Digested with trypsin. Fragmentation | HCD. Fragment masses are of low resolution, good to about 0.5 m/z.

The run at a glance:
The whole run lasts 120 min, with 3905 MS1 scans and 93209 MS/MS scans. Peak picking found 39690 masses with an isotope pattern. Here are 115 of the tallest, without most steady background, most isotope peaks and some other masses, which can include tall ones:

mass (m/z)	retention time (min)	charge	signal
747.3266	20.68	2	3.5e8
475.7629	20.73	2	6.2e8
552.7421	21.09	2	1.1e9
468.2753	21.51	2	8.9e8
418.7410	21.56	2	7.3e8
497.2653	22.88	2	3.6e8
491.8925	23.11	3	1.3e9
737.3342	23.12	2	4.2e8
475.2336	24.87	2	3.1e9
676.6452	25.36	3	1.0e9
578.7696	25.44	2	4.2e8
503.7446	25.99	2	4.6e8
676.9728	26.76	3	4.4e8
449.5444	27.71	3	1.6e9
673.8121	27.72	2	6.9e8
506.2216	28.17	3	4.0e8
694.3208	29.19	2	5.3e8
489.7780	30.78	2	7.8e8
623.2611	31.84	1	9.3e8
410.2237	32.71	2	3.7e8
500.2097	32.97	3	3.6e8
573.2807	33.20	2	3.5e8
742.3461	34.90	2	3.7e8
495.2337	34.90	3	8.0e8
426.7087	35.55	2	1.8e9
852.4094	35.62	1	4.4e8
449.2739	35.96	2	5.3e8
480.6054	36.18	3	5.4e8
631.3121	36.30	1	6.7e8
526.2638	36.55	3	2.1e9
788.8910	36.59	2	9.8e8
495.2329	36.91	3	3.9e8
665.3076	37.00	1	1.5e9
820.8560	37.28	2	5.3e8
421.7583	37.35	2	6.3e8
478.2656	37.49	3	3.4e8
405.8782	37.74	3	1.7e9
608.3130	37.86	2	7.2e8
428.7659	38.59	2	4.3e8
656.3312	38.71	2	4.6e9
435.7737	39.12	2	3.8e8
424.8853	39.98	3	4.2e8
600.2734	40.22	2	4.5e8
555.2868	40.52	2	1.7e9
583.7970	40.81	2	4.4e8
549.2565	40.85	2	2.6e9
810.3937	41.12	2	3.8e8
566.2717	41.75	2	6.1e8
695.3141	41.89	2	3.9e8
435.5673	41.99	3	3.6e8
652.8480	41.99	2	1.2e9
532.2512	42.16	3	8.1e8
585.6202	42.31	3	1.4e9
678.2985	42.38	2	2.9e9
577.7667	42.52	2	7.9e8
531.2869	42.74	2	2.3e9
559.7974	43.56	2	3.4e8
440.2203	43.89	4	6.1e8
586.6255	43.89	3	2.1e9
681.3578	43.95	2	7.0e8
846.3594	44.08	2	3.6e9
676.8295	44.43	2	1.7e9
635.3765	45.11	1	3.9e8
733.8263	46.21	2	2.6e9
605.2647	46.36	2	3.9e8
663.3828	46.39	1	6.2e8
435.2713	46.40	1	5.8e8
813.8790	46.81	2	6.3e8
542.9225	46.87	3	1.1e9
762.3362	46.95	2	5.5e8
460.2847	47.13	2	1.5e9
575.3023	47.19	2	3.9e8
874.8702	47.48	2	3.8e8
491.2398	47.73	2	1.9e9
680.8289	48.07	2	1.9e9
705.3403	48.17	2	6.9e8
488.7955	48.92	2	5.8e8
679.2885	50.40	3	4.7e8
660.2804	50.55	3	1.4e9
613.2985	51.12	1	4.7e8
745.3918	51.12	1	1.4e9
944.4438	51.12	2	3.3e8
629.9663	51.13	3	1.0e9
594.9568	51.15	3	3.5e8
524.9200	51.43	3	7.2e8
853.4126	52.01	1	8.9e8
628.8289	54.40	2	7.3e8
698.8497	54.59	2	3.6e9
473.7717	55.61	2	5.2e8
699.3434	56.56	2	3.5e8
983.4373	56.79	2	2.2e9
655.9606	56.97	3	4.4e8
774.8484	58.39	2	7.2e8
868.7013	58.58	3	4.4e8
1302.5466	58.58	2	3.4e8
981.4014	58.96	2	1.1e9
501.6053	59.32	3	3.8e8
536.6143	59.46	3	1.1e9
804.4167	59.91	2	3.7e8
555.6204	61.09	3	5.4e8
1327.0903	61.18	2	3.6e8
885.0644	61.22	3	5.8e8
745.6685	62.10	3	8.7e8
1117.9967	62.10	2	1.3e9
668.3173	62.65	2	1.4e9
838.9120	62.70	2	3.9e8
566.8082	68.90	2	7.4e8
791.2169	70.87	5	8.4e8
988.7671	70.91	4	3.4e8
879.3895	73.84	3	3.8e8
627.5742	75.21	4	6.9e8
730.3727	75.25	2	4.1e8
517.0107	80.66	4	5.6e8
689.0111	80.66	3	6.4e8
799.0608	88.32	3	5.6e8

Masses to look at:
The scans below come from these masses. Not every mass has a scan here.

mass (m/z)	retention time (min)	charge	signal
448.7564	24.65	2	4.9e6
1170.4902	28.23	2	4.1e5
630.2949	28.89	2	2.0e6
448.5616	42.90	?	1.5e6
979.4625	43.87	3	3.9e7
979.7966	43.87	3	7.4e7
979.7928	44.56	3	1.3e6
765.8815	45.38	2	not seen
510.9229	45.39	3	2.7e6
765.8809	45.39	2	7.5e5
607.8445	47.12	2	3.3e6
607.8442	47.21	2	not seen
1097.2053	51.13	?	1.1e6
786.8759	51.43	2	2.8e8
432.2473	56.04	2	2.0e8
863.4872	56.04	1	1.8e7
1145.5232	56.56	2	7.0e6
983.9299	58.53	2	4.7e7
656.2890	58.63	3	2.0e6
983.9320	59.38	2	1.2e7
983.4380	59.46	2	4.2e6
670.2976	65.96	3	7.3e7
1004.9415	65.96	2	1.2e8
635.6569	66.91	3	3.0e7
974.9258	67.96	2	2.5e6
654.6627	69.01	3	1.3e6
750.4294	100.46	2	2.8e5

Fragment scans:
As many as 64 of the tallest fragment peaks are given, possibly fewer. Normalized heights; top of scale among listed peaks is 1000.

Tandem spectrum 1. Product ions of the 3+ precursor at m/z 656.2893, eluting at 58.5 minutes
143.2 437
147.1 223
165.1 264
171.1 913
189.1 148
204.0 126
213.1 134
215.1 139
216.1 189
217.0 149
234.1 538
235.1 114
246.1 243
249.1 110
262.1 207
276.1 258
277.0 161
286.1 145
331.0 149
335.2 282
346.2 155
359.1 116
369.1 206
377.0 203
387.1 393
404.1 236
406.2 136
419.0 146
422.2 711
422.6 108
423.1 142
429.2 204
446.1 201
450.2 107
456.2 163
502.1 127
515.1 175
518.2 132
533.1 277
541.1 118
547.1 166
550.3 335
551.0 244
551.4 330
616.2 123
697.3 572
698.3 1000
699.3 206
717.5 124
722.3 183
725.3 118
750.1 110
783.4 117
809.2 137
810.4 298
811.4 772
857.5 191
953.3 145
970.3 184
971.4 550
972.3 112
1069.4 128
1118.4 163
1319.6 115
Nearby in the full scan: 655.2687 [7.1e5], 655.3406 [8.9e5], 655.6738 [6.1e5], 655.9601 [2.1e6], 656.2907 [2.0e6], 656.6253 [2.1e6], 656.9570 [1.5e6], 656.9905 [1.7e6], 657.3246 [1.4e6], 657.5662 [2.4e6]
Annotation: 147.1 = y1; 234.1 = y2; 335.2 = y3; 422.2 = y4; 276.1 = y5(2+); 698.3 = y6; 811.4 = y7; 406.2 = y7(2+); 971.4 = y8; 1118.4 = y9; 1319.6 = y11; 171.1 = b2; 387.1 = b4; 547.1 = b5; 216.1 = y2-H2O; 404.1 = y4-H2O; 369.1 = b4-H2O; 143.2 = a2; 699.3 = y6 M+1; 972.3 = y8 M+1
Best hit: AVTDC[Carbamidomethyl]TSNFC[Carbamidomethyl]LFQ[Deamidated]STSK - 90%

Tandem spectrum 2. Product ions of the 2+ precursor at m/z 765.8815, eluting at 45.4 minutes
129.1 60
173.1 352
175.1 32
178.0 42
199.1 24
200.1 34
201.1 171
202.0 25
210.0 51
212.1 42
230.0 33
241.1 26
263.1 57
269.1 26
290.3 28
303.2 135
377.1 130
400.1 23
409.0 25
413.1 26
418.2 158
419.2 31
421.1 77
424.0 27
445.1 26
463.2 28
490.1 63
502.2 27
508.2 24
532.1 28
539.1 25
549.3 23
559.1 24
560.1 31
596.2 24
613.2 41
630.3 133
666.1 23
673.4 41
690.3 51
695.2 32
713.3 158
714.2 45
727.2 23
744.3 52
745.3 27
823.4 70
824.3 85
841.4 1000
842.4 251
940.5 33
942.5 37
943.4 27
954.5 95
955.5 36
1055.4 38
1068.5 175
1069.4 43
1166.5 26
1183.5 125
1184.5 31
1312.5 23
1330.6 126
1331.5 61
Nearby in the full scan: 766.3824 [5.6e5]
Annotation: 303.2 = y2; 418.2 = y3; 630.3 = y5; 744.3 = y6; 841.4 = y7; 421.1 = y7(2+); 954.5 = y8; 1068.5 = y9; 1183.5 = y10; 1330.6 = y11; 201.1 = b2; 463.2 = b4; 690.3 = b6; 129.1 = y1-H2O; 613.2 = y5-NH3; 727.2 = y6-NH3; 823.4 = y7-H2O; 824.3 = y7-NH3; 1166.5 = y10-NH3; 445.1 = b4-H2O; 560.1 = b5-NH3; 673.4 = b6-NH3; 173.1 = a2; 549.3 = a5; 419.2 = y3 M+1; 745.3 = y6 M+1; 842.4 = y7 M+1; 955.5 = y8 M+1; 1069.4 = y9 M+1; 1184.5 = y10 M+1; 1331.5 = y11 M+1
Best hit: TVFDNLPNPDDRK - 99%

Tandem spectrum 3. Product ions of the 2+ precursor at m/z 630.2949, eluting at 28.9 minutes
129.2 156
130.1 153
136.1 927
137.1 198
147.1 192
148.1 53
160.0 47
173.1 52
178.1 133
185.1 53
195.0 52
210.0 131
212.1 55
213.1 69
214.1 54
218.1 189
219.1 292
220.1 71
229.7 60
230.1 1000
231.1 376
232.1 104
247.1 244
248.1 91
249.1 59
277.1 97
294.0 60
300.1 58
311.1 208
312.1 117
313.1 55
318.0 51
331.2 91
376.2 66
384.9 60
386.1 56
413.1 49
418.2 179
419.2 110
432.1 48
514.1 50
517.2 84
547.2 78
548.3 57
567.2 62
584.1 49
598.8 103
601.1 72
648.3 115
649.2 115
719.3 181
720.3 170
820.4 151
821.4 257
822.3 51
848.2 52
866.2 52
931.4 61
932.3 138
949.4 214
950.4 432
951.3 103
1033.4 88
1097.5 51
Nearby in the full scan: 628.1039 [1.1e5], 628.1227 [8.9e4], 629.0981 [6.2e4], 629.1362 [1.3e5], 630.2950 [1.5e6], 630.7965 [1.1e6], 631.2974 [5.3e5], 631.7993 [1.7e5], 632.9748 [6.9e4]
Annotation: 147.1 = y1; 218.1 = y2; 331.2 = y3; 418.2 = y4; 547.2 = y5; 648.3 = y6; 719.3 = y7; 820.4 = y8; 949.4 = y9; 311.1 = b2; 129.2 = y1-H2O; 931.4 = y9-H2O; 932.3 = y9-NH3; 294.0 = b2-NH3
Best hit: YM[Oxidation]ETATESLAK - 99%

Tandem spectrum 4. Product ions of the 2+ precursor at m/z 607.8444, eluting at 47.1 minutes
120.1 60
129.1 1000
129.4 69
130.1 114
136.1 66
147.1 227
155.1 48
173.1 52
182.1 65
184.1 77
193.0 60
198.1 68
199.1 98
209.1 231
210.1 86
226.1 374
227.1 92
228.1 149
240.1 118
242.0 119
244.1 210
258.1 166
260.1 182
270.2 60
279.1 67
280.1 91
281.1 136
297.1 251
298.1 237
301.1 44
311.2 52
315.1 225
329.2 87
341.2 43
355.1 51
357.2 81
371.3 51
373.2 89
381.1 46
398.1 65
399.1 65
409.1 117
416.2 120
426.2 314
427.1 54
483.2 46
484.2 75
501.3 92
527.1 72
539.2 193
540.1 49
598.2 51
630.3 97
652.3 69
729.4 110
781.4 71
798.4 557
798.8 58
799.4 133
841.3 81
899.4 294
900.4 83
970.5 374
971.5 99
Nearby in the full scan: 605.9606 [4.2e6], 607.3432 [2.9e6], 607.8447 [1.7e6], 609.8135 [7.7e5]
Annotation: 147.1 = y1; 244.1 = y2; 315.1 = y3; 729.4 = y7; 899.4 = b9; 970.5 = b10; 129.1 = y1-H2O; 226.1 = y2-H2O; 297.1 = y3-H2O; 182.1 = b2-H2O; 900.4 = b9 M+1; 971.5 = b10 M+1
Best hit: KAIGDTLEAAPK selected as M+1 - 80%; QISDLMGLIPK - 5%
More than one sequence is compatible with the scan.

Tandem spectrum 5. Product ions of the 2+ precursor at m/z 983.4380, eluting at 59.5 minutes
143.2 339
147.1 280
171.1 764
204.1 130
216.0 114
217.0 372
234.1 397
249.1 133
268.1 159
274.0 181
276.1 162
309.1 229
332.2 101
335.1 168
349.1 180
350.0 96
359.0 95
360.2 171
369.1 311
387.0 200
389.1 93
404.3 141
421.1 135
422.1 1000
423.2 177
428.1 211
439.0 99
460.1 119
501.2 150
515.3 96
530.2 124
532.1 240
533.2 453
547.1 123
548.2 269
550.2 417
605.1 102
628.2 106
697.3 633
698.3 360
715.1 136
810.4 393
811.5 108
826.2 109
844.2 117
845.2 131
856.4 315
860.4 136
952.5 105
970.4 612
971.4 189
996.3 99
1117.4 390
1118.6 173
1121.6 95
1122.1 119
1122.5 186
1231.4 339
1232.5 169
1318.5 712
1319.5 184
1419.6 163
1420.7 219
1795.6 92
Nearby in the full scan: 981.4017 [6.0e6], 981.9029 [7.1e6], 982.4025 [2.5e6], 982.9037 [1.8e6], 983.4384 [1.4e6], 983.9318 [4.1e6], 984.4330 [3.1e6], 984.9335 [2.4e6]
Against scan 1, the neutral mass is about 0.98 Da lighter. The peaks in common include scan 1's b2, b4, b5, y1, y2, y3 and y4.
Annotation: 147.1 = y1; 234.1 = y2; 335.1 = y3; 422.1 = y4; 550.2 = y5; 697.3 = y6; 810.4 = y7; 970.4 = y8; 1117.4 = y9; 1231.4 = y10; 1318.5 = y11; 1419.6 = y12; 1795.6 = y15; 171.1 = b2; 387.0 = b4; 547.1 = b5; 996.3 = b9; 216.0 = y2-H2O; 217.0 = y2-NH3; 533.2 = y5-NH3; 369.1 = b4-H2O; 143.2 = a2; 423.2 = y4 M+1; 698.3 = y6 M+1; 811.5 = y7 M+1; 971.4 = y8 M+1; 1232.5 = y10 M+1; 1319.5 = y11 M+1
Best hit: AVTDC[Carbamidomethyl]TSNFC[Carbamidomethyl]LFQSTSK - 99%

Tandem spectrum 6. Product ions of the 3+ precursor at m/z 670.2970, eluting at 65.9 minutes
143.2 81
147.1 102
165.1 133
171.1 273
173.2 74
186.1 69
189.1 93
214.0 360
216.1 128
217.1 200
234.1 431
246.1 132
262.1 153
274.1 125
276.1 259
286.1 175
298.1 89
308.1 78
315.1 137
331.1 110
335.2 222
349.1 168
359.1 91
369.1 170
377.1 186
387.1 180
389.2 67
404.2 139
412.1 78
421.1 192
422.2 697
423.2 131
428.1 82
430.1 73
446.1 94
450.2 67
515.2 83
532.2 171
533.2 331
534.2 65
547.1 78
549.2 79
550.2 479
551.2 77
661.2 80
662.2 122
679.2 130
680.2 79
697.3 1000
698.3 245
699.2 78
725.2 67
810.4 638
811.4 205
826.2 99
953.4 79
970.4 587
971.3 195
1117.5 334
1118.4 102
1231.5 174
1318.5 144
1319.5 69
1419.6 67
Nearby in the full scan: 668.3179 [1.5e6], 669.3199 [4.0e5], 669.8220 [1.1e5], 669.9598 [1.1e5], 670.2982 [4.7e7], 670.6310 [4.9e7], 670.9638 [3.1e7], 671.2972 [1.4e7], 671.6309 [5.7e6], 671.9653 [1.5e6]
Relative to scan 5, this peptide measures about 43.01 Da heavier. Recurring here: scan 5's y5, y6, y7, y8, y9, y10, y11 and y12. Moved by the same mass: scan 5's b2 to 214.0, b4 to 430.1.
Annotation: 147.1 = y1; 234.1 = y2; 335.2 = y3; 422.2 = y4; 550.2 = y5; 697.3 = y6; 349.1 = y6(2+); 810.4 = y7; 970.4 = y8; 1117.5 = y9; 1231.5 = y10; 1318.5 = y11; 1419.6 = y12; 214.0 = b2; 315.1 = b3; 430.1 = b4; 216.1 = y2-H2O; 217.1 = y2-NH3; 404.2 = y4-H2O; 532.2 = y5-H2O; 533.2 = y5-NH3; 679.2 = y6-H2O; 953.4 = y8-NH3; 412.1 = b4-H2O; 186.1 = a2; 423.2 = y4 M+1; 534.2 = y5-NH3 M+1; 551.2 = y5 M+1; 698.3 = y6 M+1; 811.4 = y7 M+1; 971.3 = y8 M+1; 1118.4 = y9 M+1; 1319.5 = y11 M+1
Best hit: [Carbamyl]-AVTDC[Carbamidomethyl]TSNFC[Carbamidomethyl]LFQSTSK - 80%

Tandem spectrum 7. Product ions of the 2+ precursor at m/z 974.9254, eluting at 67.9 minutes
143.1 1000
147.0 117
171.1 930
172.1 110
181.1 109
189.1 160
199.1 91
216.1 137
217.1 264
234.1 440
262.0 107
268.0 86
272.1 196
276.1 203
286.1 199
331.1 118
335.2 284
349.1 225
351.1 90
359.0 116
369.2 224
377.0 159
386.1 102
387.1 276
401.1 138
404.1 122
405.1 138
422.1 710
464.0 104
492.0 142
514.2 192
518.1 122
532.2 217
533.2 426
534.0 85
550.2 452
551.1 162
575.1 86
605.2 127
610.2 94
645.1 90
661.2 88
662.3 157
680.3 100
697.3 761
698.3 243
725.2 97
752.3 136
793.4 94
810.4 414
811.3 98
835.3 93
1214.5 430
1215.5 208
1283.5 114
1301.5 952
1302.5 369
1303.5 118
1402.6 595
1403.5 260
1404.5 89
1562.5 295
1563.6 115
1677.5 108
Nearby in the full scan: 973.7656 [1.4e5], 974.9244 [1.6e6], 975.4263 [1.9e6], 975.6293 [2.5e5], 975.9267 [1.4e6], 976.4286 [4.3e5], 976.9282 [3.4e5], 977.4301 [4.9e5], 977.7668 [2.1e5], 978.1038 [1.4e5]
Annotation: none made
Best hit: none found

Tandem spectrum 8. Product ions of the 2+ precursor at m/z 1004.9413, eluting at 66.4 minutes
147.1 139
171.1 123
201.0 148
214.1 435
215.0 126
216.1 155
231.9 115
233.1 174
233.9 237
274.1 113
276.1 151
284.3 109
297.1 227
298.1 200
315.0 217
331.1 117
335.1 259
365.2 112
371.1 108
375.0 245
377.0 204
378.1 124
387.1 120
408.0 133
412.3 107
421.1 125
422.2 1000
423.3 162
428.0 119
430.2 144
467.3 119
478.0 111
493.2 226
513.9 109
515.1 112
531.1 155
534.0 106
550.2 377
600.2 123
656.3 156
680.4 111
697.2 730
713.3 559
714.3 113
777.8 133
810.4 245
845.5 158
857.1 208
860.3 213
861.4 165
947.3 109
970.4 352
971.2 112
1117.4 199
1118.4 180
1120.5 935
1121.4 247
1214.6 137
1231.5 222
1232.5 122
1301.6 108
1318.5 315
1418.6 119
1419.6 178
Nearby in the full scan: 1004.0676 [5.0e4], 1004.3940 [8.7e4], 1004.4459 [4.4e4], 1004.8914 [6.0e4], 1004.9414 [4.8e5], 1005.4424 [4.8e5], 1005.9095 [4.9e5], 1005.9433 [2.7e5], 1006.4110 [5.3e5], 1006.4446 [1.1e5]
Against scan 5, the neutral mass is about 43.01 Da heavier. The peaks in common include that scan's y5, y6, y7, y8, y9, y10, y11 and y12. Shifted by that mass: that scan's b2 to 214.1, b4 to 430.2.
Annotation: 147.1 = y1; 233.9 = y2; 335.1 = y3; 422.2 = y4; 550.2 = y5; 697.2 = y6; 810.4 = y7; 970.4 = y8; 1117.4 = y9; 1231.5 = y10; 1318.5 = y11; 1419.6 = y12; 214.1 = b2; 315.0 = b3; 430.2 = b4; 216.1 = y2-H2O; 297.1 = b3-H2O; 423.3 = y4 M+1; 971.2 = y8 M+1; 1232.5 = y10 M+1
Best hit: [Carbamyl]-AVTDC[Carbamidomethyl]TSNFC[Carbamidomethyl]LFQSTSK - 80%

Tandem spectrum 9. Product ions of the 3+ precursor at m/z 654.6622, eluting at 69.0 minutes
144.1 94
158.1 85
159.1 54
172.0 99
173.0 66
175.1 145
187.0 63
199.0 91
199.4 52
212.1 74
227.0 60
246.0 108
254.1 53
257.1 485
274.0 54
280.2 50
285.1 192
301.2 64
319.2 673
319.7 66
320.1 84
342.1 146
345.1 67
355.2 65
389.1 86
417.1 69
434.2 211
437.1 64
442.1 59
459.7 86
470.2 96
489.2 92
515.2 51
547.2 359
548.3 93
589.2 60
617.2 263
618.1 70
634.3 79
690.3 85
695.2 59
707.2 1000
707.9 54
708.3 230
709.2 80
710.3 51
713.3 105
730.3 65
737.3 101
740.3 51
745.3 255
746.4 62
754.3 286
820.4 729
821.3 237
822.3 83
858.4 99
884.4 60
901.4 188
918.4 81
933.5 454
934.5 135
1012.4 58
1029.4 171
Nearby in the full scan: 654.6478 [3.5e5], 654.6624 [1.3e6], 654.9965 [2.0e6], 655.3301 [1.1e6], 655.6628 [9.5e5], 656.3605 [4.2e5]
Annotation: 175.1 = y1; 319.2 = y3; 434.2 = y4; 547.2 = y5; 707.2 = y6; 820.4 = y7; 933.5 = y8; 172.0 = b1; 285.1 = b2; 754.3 = b6; 901.4 = b7; 1029.4 = b8; 515.2 = b8(2+); 158.1 = y1-NH3; 301.2 = y3-H2O; 417.1 = y4-NH3; 690.3 = y6-NH3; 737.3 = b6-NH3; 884.4 = b7-NH3; 144.1 = a1; 257.1 = a2; 548.3 = y5 M+1; 821.3 = y7 M+1; 934.5 = y8 M+1
Best hit: [Carbamidomethyl]-NLKPEDFQLLC[Carbamidomethyl]LDGSR - 80%

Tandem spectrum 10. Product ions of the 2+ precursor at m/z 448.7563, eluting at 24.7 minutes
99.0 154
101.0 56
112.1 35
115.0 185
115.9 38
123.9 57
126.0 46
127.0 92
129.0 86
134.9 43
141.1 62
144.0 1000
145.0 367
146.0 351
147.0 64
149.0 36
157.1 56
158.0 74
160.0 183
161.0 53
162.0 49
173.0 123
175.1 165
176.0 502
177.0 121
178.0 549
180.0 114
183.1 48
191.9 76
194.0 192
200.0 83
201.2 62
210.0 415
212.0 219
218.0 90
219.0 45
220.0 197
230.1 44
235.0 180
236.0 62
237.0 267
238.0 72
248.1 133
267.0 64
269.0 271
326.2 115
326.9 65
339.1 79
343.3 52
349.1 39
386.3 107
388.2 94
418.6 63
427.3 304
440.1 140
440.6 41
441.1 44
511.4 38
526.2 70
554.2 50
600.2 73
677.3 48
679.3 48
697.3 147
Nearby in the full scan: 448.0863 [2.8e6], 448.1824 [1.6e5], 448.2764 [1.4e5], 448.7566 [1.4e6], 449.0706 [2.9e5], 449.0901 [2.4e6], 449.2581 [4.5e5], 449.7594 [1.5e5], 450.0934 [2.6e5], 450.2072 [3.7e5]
Annotation: 175.1 = y1; 343.3 = y3; 697.3 = y7; 200.0 = b1; 554.2 = b5; 157.1 = y1-H2O; 158.0 = y1-NH3; 326.2 = y3-NH3 or b6(2+)
Best hit: [Carbamyl]-RPSGIPAR - 35%

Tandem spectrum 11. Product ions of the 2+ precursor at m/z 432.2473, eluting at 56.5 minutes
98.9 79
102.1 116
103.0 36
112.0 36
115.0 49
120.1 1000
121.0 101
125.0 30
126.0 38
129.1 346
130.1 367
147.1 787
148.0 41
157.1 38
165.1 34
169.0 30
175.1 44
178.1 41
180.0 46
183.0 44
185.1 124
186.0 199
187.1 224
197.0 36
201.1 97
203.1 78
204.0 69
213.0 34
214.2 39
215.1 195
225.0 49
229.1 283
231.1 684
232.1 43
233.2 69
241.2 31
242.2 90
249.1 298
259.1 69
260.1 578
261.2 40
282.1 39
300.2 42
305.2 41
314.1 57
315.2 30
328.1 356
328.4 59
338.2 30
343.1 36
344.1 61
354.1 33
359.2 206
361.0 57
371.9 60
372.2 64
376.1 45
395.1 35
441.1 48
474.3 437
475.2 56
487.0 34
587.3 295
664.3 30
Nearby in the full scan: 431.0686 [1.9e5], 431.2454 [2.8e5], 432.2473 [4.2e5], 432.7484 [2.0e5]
Annotation: 147.1 = y1; 260.1 = y2; 359.2 = y3; 474.3 = y4; 587.3 = y5; 129.1 = y1-H2O; 130.1 = y1-NH3; 242.2 = y2-H2O; 259.1 = b2-H2O; 372.2 = b3-H2O; 102.1 = a1; 249.1 = a2; 120.1 = Imm-F; 475.2 = y4 M+1
Best hit: EFLDVIK - 90%

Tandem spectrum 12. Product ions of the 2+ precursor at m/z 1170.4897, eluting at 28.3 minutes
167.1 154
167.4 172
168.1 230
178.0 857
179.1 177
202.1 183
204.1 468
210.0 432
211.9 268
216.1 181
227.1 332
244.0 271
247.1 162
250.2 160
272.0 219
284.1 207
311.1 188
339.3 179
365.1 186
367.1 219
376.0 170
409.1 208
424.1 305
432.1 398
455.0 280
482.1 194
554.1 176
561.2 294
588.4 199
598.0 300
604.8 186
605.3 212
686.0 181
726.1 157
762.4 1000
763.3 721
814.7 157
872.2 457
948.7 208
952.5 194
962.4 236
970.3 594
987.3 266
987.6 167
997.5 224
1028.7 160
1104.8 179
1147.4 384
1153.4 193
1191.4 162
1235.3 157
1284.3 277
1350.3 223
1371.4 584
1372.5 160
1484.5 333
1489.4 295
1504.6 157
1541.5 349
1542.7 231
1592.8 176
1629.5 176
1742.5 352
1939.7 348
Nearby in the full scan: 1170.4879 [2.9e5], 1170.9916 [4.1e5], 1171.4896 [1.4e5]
Annotation: 376.0 = y3; 987.3 = y8; 1147.4 = y9; 1284.3 = y10; 1371.4 = y11; 1484.5 = y12; 1541.5 = y13; 1742.5 = y15; 872.2 = y15(2+); 244.0 = b2; 598.0 = b6; 272.0 = y2-NH3; 762.4 = y13-H2O(2+); 482.1 = b5-NH3; 216.1 = a2; 814.7 = y14(2+) or b15(2+); 970.3 = y17(2+) or y8-NH3; 1372.5 = y11 M+1; 1542.7 = y13 M+1
Best hit: NEASPVNSGISHC[Carbamidomethyl]C[Carbamidomethyl]NSSYSNR - 99%

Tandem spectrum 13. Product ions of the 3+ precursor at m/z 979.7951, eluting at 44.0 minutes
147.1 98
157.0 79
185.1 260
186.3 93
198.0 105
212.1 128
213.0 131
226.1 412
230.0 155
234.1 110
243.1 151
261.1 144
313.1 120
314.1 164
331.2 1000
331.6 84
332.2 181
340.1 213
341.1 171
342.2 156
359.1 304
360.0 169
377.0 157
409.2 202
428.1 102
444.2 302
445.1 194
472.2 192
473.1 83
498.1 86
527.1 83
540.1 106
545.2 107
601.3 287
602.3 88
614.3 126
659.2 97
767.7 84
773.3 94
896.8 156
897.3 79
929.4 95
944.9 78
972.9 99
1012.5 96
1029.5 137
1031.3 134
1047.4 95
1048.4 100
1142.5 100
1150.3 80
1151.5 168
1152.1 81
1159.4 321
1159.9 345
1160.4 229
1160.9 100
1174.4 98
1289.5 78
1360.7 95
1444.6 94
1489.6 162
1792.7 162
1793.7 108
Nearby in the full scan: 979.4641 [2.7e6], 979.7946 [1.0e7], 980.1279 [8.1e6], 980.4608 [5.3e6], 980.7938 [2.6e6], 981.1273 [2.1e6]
Annotation: 147.1 = y1; 234.1 = y2; 331.2 = y3; 444.2 = y4; 545.2 = y5; 659.2 = y6; 1029.5 = y9; 1360.7 = y12; 1489.6 = y13; 1047.4 = y19(2+); 1159.9 = y21(2+); 773.3 = y21(3+); 230.0 = b2; 377.0 = b3; 313.1 = y3-H2O; 314.1 = y3-NH3; 157.0 = y3-H2O(2+); 1012.5 = y9-NH3; 1150.3 = y21-H2O(2+); 212.1 = b2-H2O; 213.0 = b2-NH3; 359.1 = b3-H2O; 472.2 = b4-H2O; 601.3 = b5-H2O; 896.8 = y16(2+) or b16(2+); 1792.7 = y16 or b16; 602.3 = b5-H2O M+1
Best hit: QTFLEPQNSVSSEETDDNKQNTLPSK selected as M+1 - 55%; QTFLEPQN[Deamidated]SVSSEETDDNKQNTLPSK - 30%; QTFLEPQ[Deamidated]NSVSSEETDDNKQNTLPSK - 5%

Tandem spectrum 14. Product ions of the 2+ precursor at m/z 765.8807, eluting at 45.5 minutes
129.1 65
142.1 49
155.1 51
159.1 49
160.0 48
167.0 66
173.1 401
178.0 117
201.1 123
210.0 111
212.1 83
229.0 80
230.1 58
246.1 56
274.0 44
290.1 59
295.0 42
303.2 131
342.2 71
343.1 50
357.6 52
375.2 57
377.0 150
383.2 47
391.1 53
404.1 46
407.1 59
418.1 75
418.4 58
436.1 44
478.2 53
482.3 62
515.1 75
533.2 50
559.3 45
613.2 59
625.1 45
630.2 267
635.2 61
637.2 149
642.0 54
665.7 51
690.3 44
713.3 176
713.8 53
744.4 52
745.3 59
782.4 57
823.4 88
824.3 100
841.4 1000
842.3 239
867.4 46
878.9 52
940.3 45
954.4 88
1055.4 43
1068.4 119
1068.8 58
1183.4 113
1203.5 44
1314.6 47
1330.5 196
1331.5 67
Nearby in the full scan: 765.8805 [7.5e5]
The same precursor as scan 2 and at about the same time. Recurring here: scan 2's y3, y5, y6, y7, y8, y9, y10 and y11.
Annotation: 303.2 = y2; 418.1 = y3; 533.2 = y4; 630.2 = y5; 744.4 = y6; 841.4 = y7; 954.4 = y8; 1068.4 = y9; 1183.4 = y10; 1330.5 = y11; 665.7 = y11(2+); 201.1 = b2; 690.3 = b6; 129.1 = y1-H2O; 515.1 = y4-H2O; 613.2 = y5-NH3; 823.4 = y7-H2O; 824.3 = y7-NH3; 559.3 = b5-H2O; 173.1 = a2; 842.3 = y7 M+1; 1331.5 = y11 M+1
Best hit: TVFDNLPNPDDRK - 99%

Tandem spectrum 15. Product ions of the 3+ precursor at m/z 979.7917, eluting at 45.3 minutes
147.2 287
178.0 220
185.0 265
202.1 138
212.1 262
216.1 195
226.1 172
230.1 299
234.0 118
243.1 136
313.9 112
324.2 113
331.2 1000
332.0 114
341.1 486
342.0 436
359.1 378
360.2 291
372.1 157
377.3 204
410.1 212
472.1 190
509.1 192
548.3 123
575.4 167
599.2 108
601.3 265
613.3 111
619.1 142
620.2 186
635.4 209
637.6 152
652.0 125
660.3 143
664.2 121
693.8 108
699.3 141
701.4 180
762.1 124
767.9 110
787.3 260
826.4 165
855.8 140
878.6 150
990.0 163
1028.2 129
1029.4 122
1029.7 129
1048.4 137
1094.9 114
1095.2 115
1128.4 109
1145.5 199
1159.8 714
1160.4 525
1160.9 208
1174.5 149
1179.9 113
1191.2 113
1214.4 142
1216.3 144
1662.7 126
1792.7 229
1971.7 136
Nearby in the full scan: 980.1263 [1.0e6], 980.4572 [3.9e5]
Annotation: 147.2 = y1; 234.0 = y2; 331.2 = y3; 787.3 = y7; 1792.7 = y16; 990.0 = y18(2+); 1159.8 = y21(2+); 230.1 = b2; 377.3 = b3; 619.1 = b5; 1145.5 = b10; 216.1 = y2-H2O; 212.1 = b2-H2O; 359.1 = b3-H2O; 601.3 = b5-H2O; 699.3 = b6-NH3; 826.4 = b7-H2O; 1214.4 = b11-H2O; 202.1 = a2; 660.3 = y18(3+) or b12(2+)
Best hit: QTFLEPQN[Deamidated]SVSSEETDDNKQNTLPSK - 65%; QTFLEPQ[Deamidated]NSVSSEETDDNKQNTLPSK - 15%
Positional isomers that this scan does not fully resolve.

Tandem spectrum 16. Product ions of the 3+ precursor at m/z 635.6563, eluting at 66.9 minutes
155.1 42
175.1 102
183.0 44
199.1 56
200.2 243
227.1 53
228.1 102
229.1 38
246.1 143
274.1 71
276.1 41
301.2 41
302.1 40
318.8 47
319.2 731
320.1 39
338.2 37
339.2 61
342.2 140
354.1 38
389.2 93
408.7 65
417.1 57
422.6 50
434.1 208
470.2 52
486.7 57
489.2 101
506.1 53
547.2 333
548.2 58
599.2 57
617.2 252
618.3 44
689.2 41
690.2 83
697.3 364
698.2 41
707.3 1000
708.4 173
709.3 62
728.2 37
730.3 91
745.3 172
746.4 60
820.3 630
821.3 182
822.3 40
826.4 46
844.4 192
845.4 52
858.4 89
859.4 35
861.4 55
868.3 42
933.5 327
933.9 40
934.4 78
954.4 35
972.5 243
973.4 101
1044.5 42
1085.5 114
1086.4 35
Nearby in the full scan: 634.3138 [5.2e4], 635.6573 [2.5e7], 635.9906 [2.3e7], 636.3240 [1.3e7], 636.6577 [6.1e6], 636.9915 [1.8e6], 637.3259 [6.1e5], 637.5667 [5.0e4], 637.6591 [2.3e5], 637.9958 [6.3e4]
Annotation: 175.1 = y1; 319.2 = y3; 434.1 = y4; 547.2 = y5; 274.1 = y5(2+); 707.3 = y6; 354.1 = y6(2+); 820.3 = y7; 933.5 = y8; 228.1 = b2; 227.1 = b4(2+); 697.3 = b6; 844.4 = b7; 422.6 = b7(2+); 972.5 = b8; 486.7 = b8(2+); 1085.5 = b9; 301.2 = y3-H2O; 417.1 = y4-NH3; 689.2 = y6-H2O; 690.2 = y6-NH3; 1044.5 = y9-NH3; 338.2 = b3-H2O; 339.2 = b3-NH3; 826.4 = b7-H2O; 954.4 = b8-H2O; 200.2 = a2; 548.2 = y5 M+1; 698.2 = b6 M+1; 708.4 = y6 M+1; 821.3 = y7 M+1; 845.4 = b7 M+1; 973.4 = b8 M+1; 1086.4 = b9 M+1
Best hit: NLKPEDFQLLC[Carbamidomethyl]LDGSR - 99%

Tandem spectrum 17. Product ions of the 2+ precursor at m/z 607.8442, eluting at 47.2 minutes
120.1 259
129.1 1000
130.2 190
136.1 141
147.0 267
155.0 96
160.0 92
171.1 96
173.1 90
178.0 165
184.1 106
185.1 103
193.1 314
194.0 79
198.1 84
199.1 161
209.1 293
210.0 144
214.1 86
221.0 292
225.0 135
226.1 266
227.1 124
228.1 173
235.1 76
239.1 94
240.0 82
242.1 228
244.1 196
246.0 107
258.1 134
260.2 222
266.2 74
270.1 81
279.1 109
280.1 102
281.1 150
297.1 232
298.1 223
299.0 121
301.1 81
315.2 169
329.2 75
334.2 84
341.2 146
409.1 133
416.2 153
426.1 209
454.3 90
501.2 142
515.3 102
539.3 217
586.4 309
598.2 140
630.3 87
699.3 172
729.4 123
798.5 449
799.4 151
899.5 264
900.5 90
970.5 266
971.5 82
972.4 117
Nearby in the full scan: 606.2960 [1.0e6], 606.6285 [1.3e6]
Annotation: 147.0 = y1; 244.1 = y2; 315.2 = y3; 515.3 = y5; 729.4 = y7; 586.4 = b6; 699.3 = b7; 899.5 = b9; 970.5 = b10; 129.1 = y1-H2O; 226.1 = y2-H2O; 598.2 = parent-H2O(2+); 900.5 = b9 M+1; 971.5 = b10 M+1
Best hit: KAIGDTLEAAPK selected as M+1 - 90%; KIAGDTLEAAPK selected as M+1 - 5%
These differ by one swap of neighbours.

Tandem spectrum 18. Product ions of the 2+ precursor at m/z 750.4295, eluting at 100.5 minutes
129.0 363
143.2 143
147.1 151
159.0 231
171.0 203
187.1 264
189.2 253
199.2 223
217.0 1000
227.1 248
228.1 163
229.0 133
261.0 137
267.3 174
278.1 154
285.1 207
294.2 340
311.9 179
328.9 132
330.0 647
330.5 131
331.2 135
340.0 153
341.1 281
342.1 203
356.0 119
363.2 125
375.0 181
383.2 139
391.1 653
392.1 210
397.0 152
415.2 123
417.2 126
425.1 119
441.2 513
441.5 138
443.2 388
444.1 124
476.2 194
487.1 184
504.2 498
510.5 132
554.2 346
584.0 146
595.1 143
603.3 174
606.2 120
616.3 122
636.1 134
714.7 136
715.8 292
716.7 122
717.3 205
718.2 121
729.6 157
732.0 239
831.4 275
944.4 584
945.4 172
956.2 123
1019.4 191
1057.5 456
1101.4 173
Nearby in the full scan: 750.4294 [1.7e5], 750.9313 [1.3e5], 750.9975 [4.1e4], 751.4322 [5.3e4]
Annotation: 147.1 = y1; 294.2 = y2; 441.2 = y3; 554.2 = y4; 717.3 = y5; 831.4 = y6; 944.4 = y7; 1057.5 = y8; 217.0 = b2; 330.0 = b3; 443.2 = b4; 129.0 = y1-H2O; 425.1 = b4-H2O; 415.2 = a4; 444.1 = b4 M+1; 718.2 = y5 M+1; 945.4 = y7 M+1
Best hit: TDLILLNYIFFK - 99%

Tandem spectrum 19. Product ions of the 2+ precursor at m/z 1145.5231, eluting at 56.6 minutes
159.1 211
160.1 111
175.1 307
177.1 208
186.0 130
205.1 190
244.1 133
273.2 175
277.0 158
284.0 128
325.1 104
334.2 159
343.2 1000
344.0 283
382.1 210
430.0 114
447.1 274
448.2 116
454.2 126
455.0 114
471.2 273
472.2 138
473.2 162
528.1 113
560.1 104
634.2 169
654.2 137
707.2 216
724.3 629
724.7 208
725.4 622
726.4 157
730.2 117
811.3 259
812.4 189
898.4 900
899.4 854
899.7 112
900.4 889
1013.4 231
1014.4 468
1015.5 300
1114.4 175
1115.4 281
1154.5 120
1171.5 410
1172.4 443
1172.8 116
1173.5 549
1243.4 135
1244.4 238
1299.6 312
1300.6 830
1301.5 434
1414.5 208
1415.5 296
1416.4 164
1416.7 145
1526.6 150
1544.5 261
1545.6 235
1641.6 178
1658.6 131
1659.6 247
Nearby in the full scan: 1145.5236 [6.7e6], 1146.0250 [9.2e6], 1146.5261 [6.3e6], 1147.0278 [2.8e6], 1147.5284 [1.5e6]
Annotation: 175.1 = y1; 343.2 = y3; 471.2 = y4; 724.3 = y7; 811.3 = y8; 898.4 = y9; 1013.4 = y10; 1114.4 = y11; 1171.5 = y12; 1299.6 = y14; 1414.5 = y15; 447.1 = b4; 325.1 = y3-H2O; 454.2 = y4-NH3; 1154.5 = y12-NH3; 1526.6 = y16-NH3; 730.2 = b6-NH3; 159.1 = Imm-W
Best hit: IGFEWNEDGAGTN[Deamidated]SSPGVQPAR - 70%; IGFEWNEDGAGTNSSPGVQ[Deamidated]PAR - 25%
Positional isomers that this scan does not fully resolve.

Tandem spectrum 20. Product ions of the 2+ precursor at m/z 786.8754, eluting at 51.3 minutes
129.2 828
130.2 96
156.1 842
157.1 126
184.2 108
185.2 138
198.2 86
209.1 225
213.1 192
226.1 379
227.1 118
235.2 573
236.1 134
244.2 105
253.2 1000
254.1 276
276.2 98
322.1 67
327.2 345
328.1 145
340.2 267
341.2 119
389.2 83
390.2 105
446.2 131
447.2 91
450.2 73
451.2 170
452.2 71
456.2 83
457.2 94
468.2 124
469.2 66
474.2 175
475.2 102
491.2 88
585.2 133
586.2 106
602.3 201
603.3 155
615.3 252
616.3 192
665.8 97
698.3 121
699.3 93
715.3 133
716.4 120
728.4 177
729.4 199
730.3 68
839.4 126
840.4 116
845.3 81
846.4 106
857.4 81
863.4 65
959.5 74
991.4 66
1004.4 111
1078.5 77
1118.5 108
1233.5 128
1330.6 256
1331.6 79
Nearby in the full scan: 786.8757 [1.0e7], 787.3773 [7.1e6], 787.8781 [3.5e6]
Annotation: none made
Best hit: no confident match

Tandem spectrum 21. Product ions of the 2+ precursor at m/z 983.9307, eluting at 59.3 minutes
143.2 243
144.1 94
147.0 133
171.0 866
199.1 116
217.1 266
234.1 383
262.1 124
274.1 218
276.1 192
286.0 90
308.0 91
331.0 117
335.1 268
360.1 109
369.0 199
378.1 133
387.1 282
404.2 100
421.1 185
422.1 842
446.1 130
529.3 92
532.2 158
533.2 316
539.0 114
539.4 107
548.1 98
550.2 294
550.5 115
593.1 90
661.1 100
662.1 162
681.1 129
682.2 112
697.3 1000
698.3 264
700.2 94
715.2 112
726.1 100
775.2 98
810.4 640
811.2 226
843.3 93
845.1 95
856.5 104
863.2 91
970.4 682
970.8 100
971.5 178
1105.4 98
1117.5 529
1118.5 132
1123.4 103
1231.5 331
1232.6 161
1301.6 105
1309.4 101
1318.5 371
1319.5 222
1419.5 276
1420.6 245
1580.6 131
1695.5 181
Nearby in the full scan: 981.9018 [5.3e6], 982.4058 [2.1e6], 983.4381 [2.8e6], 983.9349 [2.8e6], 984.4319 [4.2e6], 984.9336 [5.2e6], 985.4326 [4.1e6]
The same neutral mass as scan 1, in a different charge state. A modification may sit on another residue here, which would move the fragments between the two sites. Shared peaks include scan 1's b2, b4, y1, y2, y3, y4 and y11.
Annotation: 147.0 = y1; 234.1 = y2; 335.1 = y3; 422.1 = y4; 550.2 = y5; 697.3 = y6; 810.4 = y7; 970.4 = y8; 1117.5 = y9; 1319.5 = y11; 1420.6 = y12; 1580.6 = y13; 171.0 = b2; 387.1 = b4; 217.1 = y2-NH3; 404.2 = y4-H2O; 532.2 = y5-H2O; 533.2 = y5-NH3; 1301.6 = y11-H2O; 369.0 = b4-H2O; 529.3 = b5-H2O; 143.2 = a2; 698.3 = y6 M+1; 811.2 = y7 M+1; 1118.5 = y9 M+1
Best hit: AVTDC[Carbamidomethyl]TSN[Deamidated]FC[Carbamidomethyl]LFQSTSK - 95%

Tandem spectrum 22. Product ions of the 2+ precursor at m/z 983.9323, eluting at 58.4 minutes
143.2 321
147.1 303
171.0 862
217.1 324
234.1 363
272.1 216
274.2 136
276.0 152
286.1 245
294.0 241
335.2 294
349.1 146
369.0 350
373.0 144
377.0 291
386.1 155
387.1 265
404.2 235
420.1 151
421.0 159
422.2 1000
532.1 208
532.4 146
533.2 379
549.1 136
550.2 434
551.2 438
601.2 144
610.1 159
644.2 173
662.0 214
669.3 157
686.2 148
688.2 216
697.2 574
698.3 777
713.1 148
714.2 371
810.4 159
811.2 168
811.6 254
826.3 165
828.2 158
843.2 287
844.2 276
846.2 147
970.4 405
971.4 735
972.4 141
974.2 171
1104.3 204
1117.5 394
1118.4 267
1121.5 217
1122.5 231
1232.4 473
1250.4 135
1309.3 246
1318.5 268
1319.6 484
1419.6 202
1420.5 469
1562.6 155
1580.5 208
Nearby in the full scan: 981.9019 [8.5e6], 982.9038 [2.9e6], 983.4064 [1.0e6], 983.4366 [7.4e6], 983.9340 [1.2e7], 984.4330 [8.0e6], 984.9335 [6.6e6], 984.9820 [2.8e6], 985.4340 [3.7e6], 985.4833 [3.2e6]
Same precursor as scan 21. The peaks in common include that scan's y5, y6, y7, y8, y9, y11, y12 and y13.
Annotation: 147.1 = y1; 234.1 = y2; 335.2 = y3; 422.2 = y4; 550.2 = y5; 697.2 = y6; 810.4 = y7; 970.4 = y8; 1117.5 = y9; 1232.4 = y10; 1319.6 = y11; 1420.5 = y12; 1580.5 = y13; 171.0 = b2; 272.1 = b3; 387.1 = b4; 217.1 = y2-NH3; 404.2 = y4-H2O; 533.2 = y5-NH3; 1562.6 = y13-H2O; 143.2 = a2; 1118.4 = y9 M+1
Best hit: AVTDC[Carbamidomethyl]TSN[Deamidated]FC[Carbamidomethyl]LFQSTSK - 95%

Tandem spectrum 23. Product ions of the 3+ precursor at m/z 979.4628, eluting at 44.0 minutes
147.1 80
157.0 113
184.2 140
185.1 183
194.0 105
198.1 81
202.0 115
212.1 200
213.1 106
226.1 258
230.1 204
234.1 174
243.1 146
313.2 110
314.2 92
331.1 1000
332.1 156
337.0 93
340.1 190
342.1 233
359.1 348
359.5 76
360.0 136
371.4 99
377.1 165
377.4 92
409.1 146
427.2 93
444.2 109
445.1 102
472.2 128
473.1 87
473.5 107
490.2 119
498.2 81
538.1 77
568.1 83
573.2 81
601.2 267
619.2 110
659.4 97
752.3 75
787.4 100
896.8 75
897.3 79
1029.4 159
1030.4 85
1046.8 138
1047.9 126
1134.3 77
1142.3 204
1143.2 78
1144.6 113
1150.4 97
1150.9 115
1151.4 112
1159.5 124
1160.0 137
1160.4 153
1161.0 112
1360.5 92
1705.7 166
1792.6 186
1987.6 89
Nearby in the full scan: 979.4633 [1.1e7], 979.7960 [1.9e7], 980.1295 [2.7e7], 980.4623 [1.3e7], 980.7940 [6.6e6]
Annotation: 147.1 = y1; 234.1 = y2; 331.1 = y3; 444.2 = y4; 659.4 = y6; 787.4 = y7; 1029.4 = y9; 1144.6 = y10; 1360.5 = y12; 1705.7 = y15; 1046.8 = y19(2+); 1160.0 = y21(2+); 230.1 = b2; 377.1 = b3; 490.2 = b4; 619.2 = b5; 313.2 = y3-H2O; 427.2 = y4-NH3; 212.1 = b2-H2O; 359.1 = b3-H2O; 472.2 = b4-H2O; 601.2 = b5-H2O; 202.0 = a2; 573.2 = y10(2+) or b10(2+); 1150.9 = y21-NH3(2+) or y21-H2O(2+); 1792.6 = b16 or y16; 1030.4 = y9 M+1
Best hit: QTFLEPQNSVSSEETDDNKQNTLPSK - 99%

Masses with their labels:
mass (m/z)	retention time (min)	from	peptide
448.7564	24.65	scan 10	[Carbamyl]-RPSGIPAR (only a guess)
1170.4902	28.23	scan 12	NEASPVNSGISHC[Carbamidomethyl]C[Carbamidomethyl]NSSYSNR
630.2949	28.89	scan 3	YM[Oxidation]ETATESLAK
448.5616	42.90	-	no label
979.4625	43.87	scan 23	QTFLEPQNSVSSEETDDNKQNTLPSK
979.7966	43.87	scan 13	QTFLEPQNSVSSEETDDNKQNTLPSK selected as M+1 (modification uncertain)
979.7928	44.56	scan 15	QTFLEPQN[Deamidated]SVSSEETDDNKQNTLPSK (uncertain)
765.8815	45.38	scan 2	TVFDNLPNPDDRK
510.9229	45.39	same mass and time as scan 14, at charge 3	TVFDNLPNPDDRK
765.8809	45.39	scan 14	TVFDNLPNPDDRK
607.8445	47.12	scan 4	KAIGDTLEAAPK selected as M+1 (uncertain)
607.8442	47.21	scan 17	KAIGDTLEAAPK selected as M+1
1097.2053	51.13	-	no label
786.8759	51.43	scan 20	no label
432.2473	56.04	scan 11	EFLDVIK
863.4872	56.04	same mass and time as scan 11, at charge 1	EFLDVIK
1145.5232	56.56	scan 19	IGFEWNEDGAGTN[Deamidated]SSPGVQPAR (site uncertain)
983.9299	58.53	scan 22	AVTDC[Carbamidomethyl]TSN[Deamidated]FC[Carbamidomethyl]LFQSTSK
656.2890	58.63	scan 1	AVTDC[Carbamidomethyl]TSNFC[Carbamidomethyl]LFQ[Deamidated]STSK
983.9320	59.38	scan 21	AVTDC[Carbamidomethyl]TSN[Deamidated]FC[Carbamidomethyl]LFQSTSK
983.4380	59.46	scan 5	AVTDC[Carbamidomethyl]TSNFC[Carbamidomethyl]LFQSTSK
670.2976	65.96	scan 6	[Carbamyl]-AVTDC[Carbamidomethyl]TSNFC[Carbamidomethyl]LFQSTSK (uncertain)
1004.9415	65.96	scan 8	[Carbamyl]-AVTDC[Carbamidomethyl]TSNFC[Carbamidomethyl]LFQSTSK (uncertain)
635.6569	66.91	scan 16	NLKPEDFQLLC[Carbamidomethyl]LDGSR
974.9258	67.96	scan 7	no label
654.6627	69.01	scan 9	[Carbamidomethyl]-NLKPEDFQLLC[Carbamidomethyl]LDGSR (uncertain)
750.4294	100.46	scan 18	TDLILLNYIFFK